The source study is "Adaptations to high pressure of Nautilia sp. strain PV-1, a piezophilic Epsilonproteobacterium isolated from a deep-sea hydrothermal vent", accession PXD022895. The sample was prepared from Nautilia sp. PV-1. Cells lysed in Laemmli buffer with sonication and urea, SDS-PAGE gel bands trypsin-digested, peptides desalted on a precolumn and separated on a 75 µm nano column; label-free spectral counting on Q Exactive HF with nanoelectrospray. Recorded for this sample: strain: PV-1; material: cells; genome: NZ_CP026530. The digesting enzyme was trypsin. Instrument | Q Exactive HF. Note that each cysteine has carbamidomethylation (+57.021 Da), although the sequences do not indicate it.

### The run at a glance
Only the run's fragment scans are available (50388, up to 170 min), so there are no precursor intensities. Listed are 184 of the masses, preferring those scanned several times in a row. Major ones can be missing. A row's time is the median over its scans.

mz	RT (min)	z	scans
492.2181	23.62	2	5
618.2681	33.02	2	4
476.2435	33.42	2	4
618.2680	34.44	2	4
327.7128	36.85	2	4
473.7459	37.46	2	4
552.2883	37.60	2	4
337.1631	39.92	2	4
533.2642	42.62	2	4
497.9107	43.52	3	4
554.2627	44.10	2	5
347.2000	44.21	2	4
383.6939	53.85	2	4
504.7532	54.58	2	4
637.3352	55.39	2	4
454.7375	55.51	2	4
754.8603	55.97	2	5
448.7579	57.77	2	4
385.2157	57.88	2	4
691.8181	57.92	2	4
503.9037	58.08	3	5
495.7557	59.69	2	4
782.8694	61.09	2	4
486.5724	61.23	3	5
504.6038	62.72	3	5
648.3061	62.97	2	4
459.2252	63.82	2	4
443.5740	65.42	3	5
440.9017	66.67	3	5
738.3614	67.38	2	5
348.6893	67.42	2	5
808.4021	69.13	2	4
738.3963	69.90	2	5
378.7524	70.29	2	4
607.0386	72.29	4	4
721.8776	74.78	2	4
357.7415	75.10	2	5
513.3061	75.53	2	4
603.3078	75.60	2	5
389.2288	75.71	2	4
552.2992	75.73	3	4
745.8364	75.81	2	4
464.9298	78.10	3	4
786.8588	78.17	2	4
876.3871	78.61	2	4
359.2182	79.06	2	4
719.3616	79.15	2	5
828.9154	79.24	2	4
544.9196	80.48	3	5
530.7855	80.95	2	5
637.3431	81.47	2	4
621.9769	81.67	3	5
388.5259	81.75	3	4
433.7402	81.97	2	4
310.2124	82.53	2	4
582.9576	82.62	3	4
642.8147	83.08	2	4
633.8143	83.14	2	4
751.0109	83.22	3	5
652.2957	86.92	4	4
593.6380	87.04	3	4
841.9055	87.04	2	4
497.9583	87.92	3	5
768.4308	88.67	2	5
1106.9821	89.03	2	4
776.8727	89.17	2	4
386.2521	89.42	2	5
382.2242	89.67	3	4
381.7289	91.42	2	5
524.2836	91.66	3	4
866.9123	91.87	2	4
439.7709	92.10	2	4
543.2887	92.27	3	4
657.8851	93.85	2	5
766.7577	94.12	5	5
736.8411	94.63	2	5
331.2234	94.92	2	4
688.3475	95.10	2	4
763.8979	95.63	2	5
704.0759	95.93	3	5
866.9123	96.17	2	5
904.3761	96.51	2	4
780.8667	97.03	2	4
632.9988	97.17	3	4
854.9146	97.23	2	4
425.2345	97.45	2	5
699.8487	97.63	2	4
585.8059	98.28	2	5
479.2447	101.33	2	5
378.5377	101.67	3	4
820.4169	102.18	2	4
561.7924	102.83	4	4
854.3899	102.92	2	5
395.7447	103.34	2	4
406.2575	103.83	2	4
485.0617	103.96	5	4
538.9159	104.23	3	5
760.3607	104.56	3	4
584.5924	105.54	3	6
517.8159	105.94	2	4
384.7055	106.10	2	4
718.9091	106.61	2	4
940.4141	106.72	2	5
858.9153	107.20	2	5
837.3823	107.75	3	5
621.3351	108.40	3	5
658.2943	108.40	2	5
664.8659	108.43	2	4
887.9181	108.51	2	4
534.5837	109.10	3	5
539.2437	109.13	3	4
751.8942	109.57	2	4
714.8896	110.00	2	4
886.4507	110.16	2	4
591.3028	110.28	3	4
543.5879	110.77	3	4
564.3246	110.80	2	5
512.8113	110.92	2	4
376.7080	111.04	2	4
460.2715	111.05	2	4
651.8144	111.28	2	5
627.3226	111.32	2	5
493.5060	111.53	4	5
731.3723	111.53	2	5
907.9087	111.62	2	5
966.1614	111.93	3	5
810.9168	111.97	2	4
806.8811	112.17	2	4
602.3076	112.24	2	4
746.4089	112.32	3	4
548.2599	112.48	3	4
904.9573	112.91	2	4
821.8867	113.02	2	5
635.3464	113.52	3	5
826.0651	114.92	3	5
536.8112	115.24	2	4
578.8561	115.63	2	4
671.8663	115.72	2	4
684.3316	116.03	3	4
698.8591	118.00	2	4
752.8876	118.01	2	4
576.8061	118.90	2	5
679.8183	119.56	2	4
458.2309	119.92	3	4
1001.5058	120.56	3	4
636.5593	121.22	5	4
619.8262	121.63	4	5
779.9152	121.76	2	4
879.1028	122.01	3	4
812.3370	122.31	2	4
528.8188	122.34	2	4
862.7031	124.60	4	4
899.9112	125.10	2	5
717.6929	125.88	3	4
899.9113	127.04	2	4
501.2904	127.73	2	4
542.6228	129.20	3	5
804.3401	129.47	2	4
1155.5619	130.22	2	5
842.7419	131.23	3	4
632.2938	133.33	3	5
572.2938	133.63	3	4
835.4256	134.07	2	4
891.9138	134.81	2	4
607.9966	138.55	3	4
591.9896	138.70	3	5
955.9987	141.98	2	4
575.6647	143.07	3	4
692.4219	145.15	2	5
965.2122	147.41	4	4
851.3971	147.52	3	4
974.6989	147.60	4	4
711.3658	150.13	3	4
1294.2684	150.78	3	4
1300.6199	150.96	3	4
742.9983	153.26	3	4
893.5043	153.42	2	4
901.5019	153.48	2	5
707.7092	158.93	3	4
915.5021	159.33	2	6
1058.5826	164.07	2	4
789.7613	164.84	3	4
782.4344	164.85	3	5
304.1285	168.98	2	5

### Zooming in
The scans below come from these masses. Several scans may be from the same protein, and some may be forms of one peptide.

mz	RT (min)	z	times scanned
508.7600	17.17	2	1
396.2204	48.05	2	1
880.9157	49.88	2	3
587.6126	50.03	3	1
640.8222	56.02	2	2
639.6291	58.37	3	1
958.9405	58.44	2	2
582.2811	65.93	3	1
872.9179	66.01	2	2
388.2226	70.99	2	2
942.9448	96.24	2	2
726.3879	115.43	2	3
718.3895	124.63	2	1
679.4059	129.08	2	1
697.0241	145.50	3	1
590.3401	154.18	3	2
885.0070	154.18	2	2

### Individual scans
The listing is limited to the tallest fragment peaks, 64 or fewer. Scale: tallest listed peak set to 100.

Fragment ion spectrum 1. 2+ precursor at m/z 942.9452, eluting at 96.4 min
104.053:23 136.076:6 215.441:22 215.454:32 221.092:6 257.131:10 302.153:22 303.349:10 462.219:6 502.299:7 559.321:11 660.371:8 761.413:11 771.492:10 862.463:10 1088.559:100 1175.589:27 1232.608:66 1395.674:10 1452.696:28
Identified fragments: 104.053 immonium M, 136.076 immonium Y, 221.092 int GY, 302.153 b3, 502.299 y5, 559.321 y6, 660.371 y7, 761.413 y8, 862.463 y9, 1088.559 y11, 1175.589 y12, 1232.608 y13, 1395.674 y14, 1452.696 y15
Best candidate: IGMMGYGSPETTTGGNALK, 99%
From: Protein RecA (recA, B9L7U2, Nautilia profundicola)

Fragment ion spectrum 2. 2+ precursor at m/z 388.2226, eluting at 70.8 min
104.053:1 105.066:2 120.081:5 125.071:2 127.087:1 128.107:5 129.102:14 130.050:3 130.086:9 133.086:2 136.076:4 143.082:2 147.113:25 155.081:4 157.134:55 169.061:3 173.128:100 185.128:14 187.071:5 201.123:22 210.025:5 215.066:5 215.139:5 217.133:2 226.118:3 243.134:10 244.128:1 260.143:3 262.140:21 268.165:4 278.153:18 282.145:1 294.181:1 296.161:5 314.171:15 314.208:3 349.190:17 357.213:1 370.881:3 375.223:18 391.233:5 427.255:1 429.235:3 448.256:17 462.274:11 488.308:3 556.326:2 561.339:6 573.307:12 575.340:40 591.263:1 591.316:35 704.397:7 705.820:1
Identified fragments: 104.053 immonium M, 129.102 y1-H2O, 130.086 y1-NH3, 147.113 y1, 157.134 a2, 185.128 b2, 260.143 y2-H2O, 278.153 y2, 296.161 y5++, 314.171 b3, 349.190 y3, 427.255 b4, 462.274 y4, 573.307 y5-H2O, 591.316 y5, 704.397 y6
Best candidate: ALELAMK, 99%
From: Protein RecA (recA, B9L7U2, Nautilia profundicola)

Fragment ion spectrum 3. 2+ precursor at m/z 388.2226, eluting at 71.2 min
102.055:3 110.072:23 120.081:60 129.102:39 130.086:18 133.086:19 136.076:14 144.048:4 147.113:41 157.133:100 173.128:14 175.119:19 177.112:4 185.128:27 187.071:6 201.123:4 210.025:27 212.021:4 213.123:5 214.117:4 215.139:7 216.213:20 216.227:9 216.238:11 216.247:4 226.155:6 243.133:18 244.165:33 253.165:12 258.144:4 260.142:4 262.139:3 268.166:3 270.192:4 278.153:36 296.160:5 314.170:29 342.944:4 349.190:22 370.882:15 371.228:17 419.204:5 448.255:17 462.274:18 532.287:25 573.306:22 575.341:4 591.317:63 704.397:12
Same precursor as scan 2 and at about the same time. Recurring here: scan 2's b3, y1, y2, y3, y4, y5, y5++ and y6.
Identified fragments: 102.055 immonium E, 129.102 y1-H2O, 130.086 y1-NH3, 147.113 y1, 157.133 a2, 185.128 b2, 215.139 int LE-CO, 243.133 int LE, 260.142 y2-H2O, 278.153 y2, 296.160 y5++, 314.170 b3, 349.190 y3, 462.274 y4, 573.306 y5-H2O, 591.317 y5, 704.397 y6
Best candidate: ALELAMK, 99%
From: Protein RecA (recA, B9L7U2, Nautilia profundicola)

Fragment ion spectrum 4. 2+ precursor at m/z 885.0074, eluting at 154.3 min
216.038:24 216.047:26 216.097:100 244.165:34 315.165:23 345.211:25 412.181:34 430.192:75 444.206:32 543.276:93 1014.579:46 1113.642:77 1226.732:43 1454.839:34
Identified fragments: 216.097 b3, 244.165 y2, 315.165 b4, 345.211 y3, 412.181 b5-H2O, 430.192 b5, 543.276 b6, 1014.579 y10, 1113.642 y11, 1226.732 y12, 1454.839 y14
Best candidate: SGAVDIIVIDSVAALTPK, 90%
From: Protein RecA (recA, B9L7U2, Nautilia profundicola)

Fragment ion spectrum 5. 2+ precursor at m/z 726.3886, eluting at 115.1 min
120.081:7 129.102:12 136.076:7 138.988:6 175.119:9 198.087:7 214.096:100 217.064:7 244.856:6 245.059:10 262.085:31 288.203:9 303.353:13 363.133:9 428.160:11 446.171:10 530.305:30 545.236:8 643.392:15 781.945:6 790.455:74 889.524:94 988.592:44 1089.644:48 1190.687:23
Identified fragments: 120.081 immonium F, 175.119 y1, 198.087 b2-CH4SO, 245.059 b2-NH3, 262.085 b2, 288.203 y2, 363.133 b3, 446.171 b4-H2O, 530.305 y4, 545.236 b5-H2O, 643.392 y5, 790.455 y6, 889.524 y7, 988.592 y8, 1089.644 y9, 1190.687 y10
Best candidate: M[+15.9949]NTTVVFINQIR, 99%
From: Protein RecA (recA, B9L7U2, Nautilia profundicola)

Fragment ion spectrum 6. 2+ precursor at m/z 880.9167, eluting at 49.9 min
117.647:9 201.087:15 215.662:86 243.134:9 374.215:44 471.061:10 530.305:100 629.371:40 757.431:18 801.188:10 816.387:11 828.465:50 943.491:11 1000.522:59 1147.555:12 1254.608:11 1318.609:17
Identified fragments: 201.087 b2, 243.134 int EI, 374.215 y3, 530.305 y5, 629.371 y6, 757.431 y7, 828.465 y8, 943.491 y9, 1000.522 y10, 1147.555 y11, 1318.609 y13
Best candidate: AEIEGNM[+15.9949]GDAQVGVQAR, 99%
From: Protein RecA (recA, B9L7U2, Nautilia profundicola)

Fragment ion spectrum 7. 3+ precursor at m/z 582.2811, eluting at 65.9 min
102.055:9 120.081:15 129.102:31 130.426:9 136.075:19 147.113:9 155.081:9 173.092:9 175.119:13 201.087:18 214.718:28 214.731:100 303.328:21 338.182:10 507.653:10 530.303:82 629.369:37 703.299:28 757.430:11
Compared with scan 6, the neutral mass is about 16.00 Da lighter. Shared peaks include scan 6's b2, y5, y6 and y7.
Identified fragments: 102.055 immonium E, 173.092 a2, 175.119 y1, 201.087 b2, 530.303 y5, 629.369 y6, 757.430 y7
Best candidate: AEIEGNMGDAQVGVQAR, 90%
From: Protein RecA (recA, B9L7U2, Nautilia profundicola)

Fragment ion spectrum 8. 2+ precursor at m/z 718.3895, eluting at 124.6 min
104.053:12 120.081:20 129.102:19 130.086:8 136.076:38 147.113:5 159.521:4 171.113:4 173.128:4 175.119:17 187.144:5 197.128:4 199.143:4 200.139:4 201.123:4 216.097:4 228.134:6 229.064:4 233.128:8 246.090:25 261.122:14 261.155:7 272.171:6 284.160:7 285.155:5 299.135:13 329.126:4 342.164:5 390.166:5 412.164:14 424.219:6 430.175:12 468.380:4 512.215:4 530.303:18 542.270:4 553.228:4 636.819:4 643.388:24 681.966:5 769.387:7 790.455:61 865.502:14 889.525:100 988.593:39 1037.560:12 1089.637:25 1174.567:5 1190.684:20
Against scan 5, the neutral mass is about 16.00 Da lighter. The peaks in common include scan 5's y1, y4, y5, y6, y7, y8, y9 and y10. Moved by the same mass: scan 5's b2 to 246.090.
Identified fragments: 104.053 immonium M, 120.081 immonium F, 173.128 int TV-CO, 175.119 y1, 199.143 int VV, 200.139 int IN-CO, 201.123 int TV, 216.097 int NT, 228.134 int IN, 229.064 b2-NH3, 246.090 b2, 329.126 b3-H2O, 430.175 b4-H2O, 530.303 y4, 643.388 y5, 790.455 y6, 889.525 y7, 988.593 y8, 1089.637 y9, 1190.684 y10
Best candidate: MNTTVVFINQIR, 99%
From: Protein RecA (recA, B9L7U2, Nautilia profundicola)

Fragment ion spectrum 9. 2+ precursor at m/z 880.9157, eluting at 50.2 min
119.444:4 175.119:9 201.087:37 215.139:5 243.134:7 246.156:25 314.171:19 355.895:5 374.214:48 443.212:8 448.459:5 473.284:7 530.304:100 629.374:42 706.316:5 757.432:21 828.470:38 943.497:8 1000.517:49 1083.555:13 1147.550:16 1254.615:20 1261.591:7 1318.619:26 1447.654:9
Same precursor as scan 6 and at about the same time. Recurring here: scan 6's y5, y6, y7, y8, y9, y10, y11 and y13.
Identified fragments: 175.119 y1, 201.087 b2, 215.139 int EI-CO, 243.134 int EI, 246.156 y2, 314.171 b3, 374.214 y3, 443.212 b4, 473.284 y4, 530.304 y5, 629.374 y6, 757.432 y7, 828.470 y8, 943.497 y9, 1000.517 y10, 1083.555 y11-CH4SO, 1147.550 y11, 1254.615 y13-CH4SO, 1261.591 y12, 1318.619 y13, 1447.654 y14
Best candidate: AEIEGNM[+15.9949]GDAQVGVQAR, 99%
From: Protein RecA (recA, B9L7U2, Nautilia profundicola)

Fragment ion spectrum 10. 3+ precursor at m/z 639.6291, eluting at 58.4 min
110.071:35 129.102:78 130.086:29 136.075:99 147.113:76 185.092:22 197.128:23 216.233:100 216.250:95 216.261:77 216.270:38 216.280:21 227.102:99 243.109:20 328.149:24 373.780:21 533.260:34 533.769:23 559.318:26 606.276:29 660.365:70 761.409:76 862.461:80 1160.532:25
Relative to scan 1, this peptide measures about 31.99 Da heavier. The peaks in common include that scan's y6, y7, y8 and y9.
Identified fragments: 129.102 y1-H2O, 130.086 y1-NH3, 136.075 immonium Y, 147.113 y1, 243.109 int GNA, 328.149 int PET, 559.318 y6, 660.365 y7, 761.409 y8, 862.461 y9
Best candidate: IGM[+15.9949]M[+15.9949]GYGSPETTTGGNALK, 90%
From: Protein RecA (recA, B9L7U2, Nautilia profundicola)

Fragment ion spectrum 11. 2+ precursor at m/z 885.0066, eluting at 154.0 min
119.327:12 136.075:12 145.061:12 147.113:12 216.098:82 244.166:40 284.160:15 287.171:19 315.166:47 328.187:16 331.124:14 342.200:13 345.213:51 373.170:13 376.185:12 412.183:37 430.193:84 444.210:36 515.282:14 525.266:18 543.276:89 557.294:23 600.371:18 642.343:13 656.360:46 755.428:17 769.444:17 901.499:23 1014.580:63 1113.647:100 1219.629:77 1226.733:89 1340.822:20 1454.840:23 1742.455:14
The same precursor as scan 4 and at about the same time. Shared peaks include that scan's b5, b6, y2, y3, y10, y11, y12 and y14.
Identified fragments: 145.061 b2, 147.113 y1, 216.098 b3, 244.166 y2, 287.171 a4, 315.166 b4, 328.187 y3-NH3, 342.200 int DII, 345.213 y3, 373.170 int DSVA, 412.183 b5-H2O, 430.193 b5, 515.282 a6, 525.266 b6-H2O, 543.276 b6, 600.371 y6, 656.360 b7, 755.428 b8, 769.444 y8-NH3, 901.499 y9, 1014.580 y10, 1113.647 y11, 1226.733 y12, 1454.840 y14
Best candidate: SGAVDIIVIDSVAALTPK, 99%
From: Protein RecA (recA, B9L7U2, Nautilia profundicola)

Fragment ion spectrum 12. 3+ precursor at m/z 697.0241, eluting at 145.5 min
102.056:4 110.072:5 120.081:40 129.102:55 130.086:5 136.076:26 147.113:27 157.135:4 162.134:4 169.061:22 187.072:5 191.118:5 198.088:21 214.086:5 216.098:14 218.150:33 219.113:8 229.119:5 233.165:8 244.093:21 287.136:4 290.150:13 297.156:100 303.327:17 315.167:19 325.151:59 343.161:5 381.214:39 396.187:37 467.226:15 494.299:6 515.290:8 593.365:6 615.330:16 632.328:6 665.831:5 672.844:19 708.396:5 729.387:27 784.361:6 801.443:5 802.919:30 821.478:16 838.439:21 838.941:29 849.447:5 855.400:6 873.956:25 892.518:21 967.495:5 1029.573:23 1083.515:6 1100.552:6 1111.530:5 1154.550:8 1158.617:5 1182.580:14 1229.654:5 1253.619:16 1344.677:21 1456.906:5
Identified fragments: no ion series assigned
Best candidate: none found

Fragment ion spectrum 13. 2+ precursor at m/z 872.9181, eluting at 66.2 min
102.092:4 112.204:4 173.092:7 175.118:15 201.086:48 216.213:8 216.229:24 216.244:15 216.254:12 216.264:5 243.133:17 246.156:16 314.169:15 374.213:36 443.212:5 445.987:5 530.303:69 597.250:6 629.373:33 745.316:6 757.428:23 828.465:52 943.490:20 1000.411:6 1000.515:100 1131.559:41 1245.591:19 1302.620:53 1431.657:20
Same neutral mass as scan 7, in a different charge state and at about the same time. Recurring here: that scan's b2, y1, y5, y6 and y7.
Identified fragments: 173.092 a2, 175.118 y1, 201.086 b2, 243.133 int EI, 246.156 y2, 314.169 b3, 374.213 y3, 443.212 b4, 530.303 y5, 597.250 b6-NH3, 629.373 y6, 745.316 b7, 757.428 y7, 828.465 y8, 943.490 y9, 1000.515 y10, 1131.559 y11, 1245.591 y12, 1302.620 y13, 1431.657 y14
Best candidate: AEIEGNMGDAQVGVQAR, 99%
From: Protein RecA (recA, B9L7U2, Nautilia profundicola)

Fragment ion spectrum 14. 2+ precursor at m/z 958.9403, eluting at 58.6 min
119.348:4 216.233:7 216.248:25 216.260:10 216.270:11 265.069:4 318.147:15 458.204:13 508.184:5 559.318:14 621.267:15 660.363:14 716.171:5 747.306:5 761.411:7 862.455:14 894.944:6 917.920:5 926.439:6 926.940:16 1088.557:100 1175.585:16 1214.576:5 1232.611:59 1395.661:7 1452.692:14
Same neutral mass as scan 10, in a different charge state and at about the same time. The peaks in common include scan 10's y6, y7, y8 and y9.
Identified fragments: 318.147 b3, 458.204 b5-CH4SO, 559.318 y6, 621.267 b6-CH4SO, 660.363 y7, 761.411 y8, 862.455 y9, 926.940 p-CH4SO++, 1088.557 y11, 1175.585 y12, 1232.611 y13, 1395.661 y14, 1452.692 y15
Best candidate: IGM[+15.9949]M[+15.9949]GYGSPETTTGGNALK, 99%
From: Protein RecA (recA, B9L7U2, Nautilia profundicola)

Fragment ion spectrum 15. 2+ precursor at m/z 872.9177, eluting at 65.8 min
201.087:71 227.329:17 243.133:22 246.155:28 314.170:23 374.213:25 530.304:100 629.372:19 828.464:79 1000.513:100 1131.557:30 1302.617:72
The same neutral mass as scan 7, at another charge and at about the same time. The peaks in common include that scan's b2, y5 and y6.
Identified fragments: 201.087 b2, 243.133 int EI, 246.155 y2, 314.170 b3, 374.213 y3, 530.304 y5, 629.372 y6, 828.464 y8, 1000.513 y10, 1131.557 y11, 1302.617 y13
Best candidate: AEIEGNMGDAQVGVQAR, 99%
From: Protein RecA (recA, B9L7U2, Nautilia profundicola)

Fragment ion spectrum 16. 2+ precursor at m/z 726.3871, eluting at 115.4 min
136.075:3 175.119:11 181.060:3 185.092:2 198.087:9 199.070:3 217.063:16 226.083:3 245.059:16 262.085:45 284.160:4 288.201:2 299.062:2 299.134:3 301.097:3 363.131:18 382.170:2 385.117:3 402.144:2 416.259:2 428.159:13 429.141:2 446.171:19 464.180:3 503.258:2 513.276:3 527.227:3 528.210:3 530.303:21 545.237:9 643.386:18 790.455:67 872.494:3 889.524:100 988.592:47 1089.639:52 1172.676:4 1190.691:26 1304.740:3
The same precursor as scan 5 and at about the same time. Recurring here: that scan's y2, y4, y5, y6, y7, y8, y9 and y10.
Identified fragments: 175.119 y1, 198.087 b2-CH4SO, 245.059 b2-NH3, 262.085 b2, 288.201 y2, 299.134 b3-CH4SO, 363.131 b3, 416.259 y3, 446.171 b4-H2O, 464.180 b4, 503.258 int FINQ, 513.276 y4-NH3, 530.303 y4, 545.237 b5-H2O, 643.386 y5, 790.455 y6, 872.494 y7-NH3, 889.524 y7, 988.592 y8, 1089.639 y9, 1172.676 y10-H2O, 1190.691 y10, 1304.740 y11
Best candidate: M[+15.9949]NTTVVFINQIR, 99%
From: Protein RecA (recA, B9L7U2, Nautilia profundicola)

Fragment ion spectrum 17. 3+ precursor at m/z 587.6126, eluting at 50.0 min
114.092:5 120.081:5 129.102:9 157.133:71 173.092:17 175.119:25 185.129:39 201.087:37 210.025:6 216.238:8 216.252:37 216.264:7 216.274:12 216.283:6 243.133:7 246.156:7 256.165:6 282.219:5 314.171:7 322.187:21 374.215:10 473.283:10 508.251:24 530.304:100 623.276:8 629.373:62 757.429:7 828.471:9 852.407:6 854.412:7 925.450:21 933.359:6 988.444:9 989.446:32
The same neutral mass as scan 9, in a different charge state and at about the same time. The peaks in common include that scan's y1, y2, y3, y4, y5, y6, y7 and y8.
Identified fragments: 173.092 a2, 175.119 y1, 201.087 b2, 243.133 int EI, 246.156 y2, 256.165 int VGV, 314.171 b3, 374.215 y3, 473.283 y4, 530.304 y5, 629.373 y6, 757.429 y7, 828.471 y8, 933.359 b9
Best candidate: AEIEGNM[+15.9949]GDAQVGVQAR, 99%
From: Protein RecA (recA, B9L7U2, Nautilia profundicola)

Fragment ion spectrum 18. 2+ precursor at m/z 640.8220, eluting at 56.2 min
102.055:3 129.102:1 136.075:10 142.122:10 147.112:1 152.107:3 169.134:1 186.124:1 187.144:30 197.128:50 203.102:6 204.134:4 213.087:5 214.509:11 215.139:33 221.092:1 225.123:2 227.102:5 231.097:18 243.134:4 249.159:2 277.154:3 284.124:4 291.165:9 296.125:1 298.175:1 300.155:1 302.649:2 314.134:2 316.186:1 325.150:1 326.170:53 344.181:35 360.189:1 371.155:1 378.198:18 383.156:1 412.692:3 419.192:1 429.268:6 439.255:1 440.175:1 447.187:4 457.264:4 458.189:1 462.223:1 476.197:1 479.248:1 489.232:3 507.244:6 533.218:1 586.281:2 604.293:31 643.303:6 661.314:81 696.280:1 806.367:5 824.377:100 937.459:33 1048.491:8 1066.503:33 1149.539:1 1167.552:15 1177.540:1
Identified fragments: 102.055 immonium E, 129.102 y1-H2O, 136.075 immonium Y, 147.112 y1, 186.124 y2-H2O, 187.144 a2, 197.128 b2-H2O, 203.102 int TE-CO, 204.134 y2, 213.087 int TE-H2O, 215.139 b2, 221.092 int YG, 225.123 int EI-H2O, 227.102 int PE, 231.097 int TE, 243.134 int EI, 249.159 int IY-CO, 277.154 int IY, 284.124 int GPE, 291.165 y3, 296.125 int PES-H2O, 302.649 y6++, 314.134 int PES, 316.186 a3, 326.170 b3-H2O, 344.181 b3, 360.189 y4-H2O, 371.155 int GPES, 378.198 y4, 412.692 y8++, 429.268 a4, 439.255 b4-H2O, 447.187 int YGPE, 457.264 b4, 458.189 int PESSG, 489.232 y5-H2O, 507.244 y5, 586.281 y6-H2O, 604.293 y6, 643.303 y7-H2O, 661.314 y7, 806.367 y8-H2O, 824.377 y8, 937.459 y9, 1048.491 y10-H2O, 1066.503 y10, 1149.539 y11-H2O, 1167.552 y11
Best candidate: ITEIYGPESSGK, 99%
From: Protein RecA (recA, B9L7U2, Nautilia profundicola)

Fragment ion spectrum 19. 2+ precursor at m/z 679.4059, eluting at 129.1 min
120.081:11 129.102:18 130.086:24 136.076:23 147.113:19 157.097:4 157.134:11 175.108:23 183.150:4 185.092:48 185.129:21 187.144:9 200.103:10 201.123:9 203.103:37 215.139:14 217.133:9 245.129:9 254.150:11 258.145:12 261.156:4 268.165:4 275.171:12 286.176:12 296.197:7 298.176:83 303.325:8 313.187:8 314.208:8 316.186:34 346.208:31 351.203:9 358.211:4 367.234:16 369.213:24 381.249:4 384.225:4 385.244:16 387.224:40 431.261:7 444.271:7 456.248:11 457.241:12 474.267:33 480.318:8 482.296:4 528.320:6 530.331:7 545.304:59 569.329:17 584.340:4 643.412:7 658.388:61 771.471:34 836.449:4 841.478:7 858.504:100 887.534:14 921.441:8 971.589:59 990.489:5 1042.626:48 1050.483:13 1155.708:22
Identified fragments: 129.102 y1-H2O, 130.086 y1-NH3, 147.113 y1, 157.134 int LA-CO, 175.108 a2, 185.092 b2-H2O, 185.129 int LA, 187.144 int TL-CO, 200.103 int AQ, 201.123 int LS, 203.103 b2, 215.139 int TL, 258.145 y2-NH3, 268.165 int TLA-H2O, 275.171 y2, 286.176 int TLA, 296.197 int LSI-H2O, 298.176 b3-H2O, 313.187 int IAQ, 314.208 int LSI, 316.186 b3, 346.208 y3, 369.213 b4-H2O, 384.225 int IAQA, 385.244 int LALS, 387.224 b4, 457.241 y4-NH3, 474.267 y4, 482.296 b5-H2O, 545.304 y5, 569.329 b6-H2O, 658.388 y6, 771.471 y7, 841.478 y8-NH3, 858.504 y8, 971.589 y9, 1042.626 y10, 1155.708 y11
Best candidate: TTLALSIIAQAQK, 99%
From: Protein RecA (recA, B9L7U2, Nautilia profundicola)

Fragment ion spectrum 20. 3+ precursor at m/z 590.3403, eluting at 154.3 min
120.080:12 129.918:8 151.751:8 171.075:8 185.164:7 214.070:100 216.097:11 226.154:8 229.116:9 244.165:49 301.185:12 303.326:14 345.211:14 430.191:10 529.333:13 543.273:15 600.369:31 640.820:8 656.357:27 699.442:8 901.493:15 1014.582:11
Same neutral mass as scan 11, in a different charge state and at about the same time. The peaks in common include that scan's b5, b6, b7, y2, y3, y6, y9 and y10.
Identified fragments: 216.097 b3, 226.154 y2-H2O, 229.116 int DI, 244.165 y2, 345.211 y3, 430.191 b5, 529.333 y5, 543.273 b6, 600.369 y6, 656.357 b7, 699.442 y7, 901.493 y9, 1014.582 y10
Best candidate: SGAVDIIVIDSVAALTPK, 99%
From: Protein RecA (recA, B9L7U2, Nautilia profundicola)

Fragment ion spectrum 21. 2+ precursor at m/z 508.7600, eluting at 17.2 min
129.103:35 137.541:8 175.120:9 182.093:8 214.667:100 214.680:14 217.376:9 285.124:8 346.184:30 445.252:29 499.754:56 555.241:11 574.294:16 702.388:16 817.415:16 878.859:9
Identified fragments: 175.120 y1, 182.093 b2-H2O, 346.184 y3, 445.252 y4, 499.754 p-H2O++, 555.241 b5-NH3, 574.294 y5, 702.388 y6, 817.415 y7
Best candidate: QADKEVGNR, 99%
From: Protein RecA (recA, B9L7U2, Nautilia profundicola)

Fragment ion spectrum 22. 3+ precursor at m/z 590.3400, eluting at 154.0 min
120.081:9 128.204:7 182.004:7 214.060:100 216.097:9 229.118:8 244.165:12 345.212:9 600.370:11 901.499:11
Same neutral mass as scan 11, at another charge and at about the same time. Shared peaks include scan 11's b3, y2, y3, y6 and y9.
Identified fragments: 216.097 b3, 244.165 y2, 345.212 y3, 600.370 y6, 901.499 y9
Best candidate: SGAVDIIVIDSVAALTPK, 90%
From: Protein RecA (recA, B9L7U2, Nautilia profundicola)

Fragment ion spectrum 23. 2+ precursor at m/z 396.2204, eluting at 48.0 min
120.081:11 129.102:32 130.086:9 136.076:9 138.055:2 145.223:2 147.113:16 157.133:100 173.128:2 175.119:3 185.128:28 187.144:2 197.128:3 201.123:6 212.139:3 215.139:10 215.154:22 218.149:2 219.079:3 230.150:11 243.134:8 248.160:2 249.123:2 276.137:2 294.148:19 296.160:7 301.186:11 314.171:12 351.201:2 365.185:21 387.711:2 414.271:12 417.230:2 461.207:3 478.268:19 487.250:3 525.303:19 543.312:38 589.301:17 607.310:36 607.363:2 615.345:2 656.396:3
Against scan 2, the neutral mass is about 16.00 Da heavier. Shared peaks include that scan's b2, b3 and y1. Moved by the same mass: that scan's y2 to 294.148, y3 to 365.185, y4 to 478.268, y5 to 607.310.
Identified fragments: 129.102 y1-H2O, 130.086 y1-NH3, 147.113 y1, 157.133 a2, 185.128 b2, 215.139 int LE-CO, 219.079 int AM[+15.9949], 230.150 y2-CH4SO, 243.134 int LE, 276.137 y2-H2O, 294.148 y2, 296.160 b3-H2O, 301.186 y3-CH4SO, 314.171 b3, 365.185 y3, 414.271 y4-CH4SO, 461.207 int ELAM[+15.9949], 478.268 y4, 543.312 y5-CH4SO, 589.301 y5-H2O, 607.310 y5, 656.396 y6-CH4SO
Best candidate: ALELAM[+15.9949]K, 99%
From: Protein RecA (recA, B9L7U2, Nautilia profundicola)

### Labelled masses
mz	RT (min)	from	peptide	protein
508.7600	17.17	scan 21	QADKEVGNR	recA
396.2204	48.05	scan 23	ALELAM[+15.9949]K	recA
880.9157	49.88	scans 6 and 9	AEIEGNM[+15.9949]GDAQVGVQAR	recA
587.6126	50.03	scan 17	AEIEGNM[+15.9949]GDAQVGVQAR	recA
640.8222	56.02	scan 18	ITEIYGPESSGK	recA
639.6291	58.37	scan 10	IGM[+15.9949]M[+15.9949]GYGSPETTTGGNALK	recA
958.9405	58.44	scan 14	IGM[+15.9949]M[+15.9949]GYGSPETTTGGNALK	recA
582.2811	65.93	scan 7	AEIEGNMGDAQVGVQAR	recA
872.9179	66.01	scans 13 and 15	AEIEGNMGDAQVGVQAR	recA
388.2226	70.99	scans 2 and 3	ALELAMK	recA
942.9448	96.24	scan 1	IGMMGYGSPETTTGGNALK	recA
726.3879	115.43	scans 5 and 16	M[+15.9949]NTTVVFINQIR	recA
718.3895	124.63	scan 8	MNTTVVFINQIR	recA
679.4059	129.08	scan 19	TTLALSIIAQAQK	recA
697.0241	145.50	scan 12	unknown	-
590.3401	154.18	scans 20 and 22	SGAVDIIVIDSVAALTPK	recA
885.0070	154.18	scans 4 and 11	SGAVDIIVIDSVAALTPK	recA

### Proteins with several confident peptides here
- Scans 1, 2, 3, 4, 5, 6, 7, 8, 9, 10, 11, 13, 14, 15, 16, 17, 18, 19, 20, 21, 22 and 23: 8 peptides of Protein RecA (recA, B9L7U2, Nautilia profundicola). These scans cover residues 8-14, 60-84, 134-168, 184-195, 198-216 and 233-241 of its 350 residues.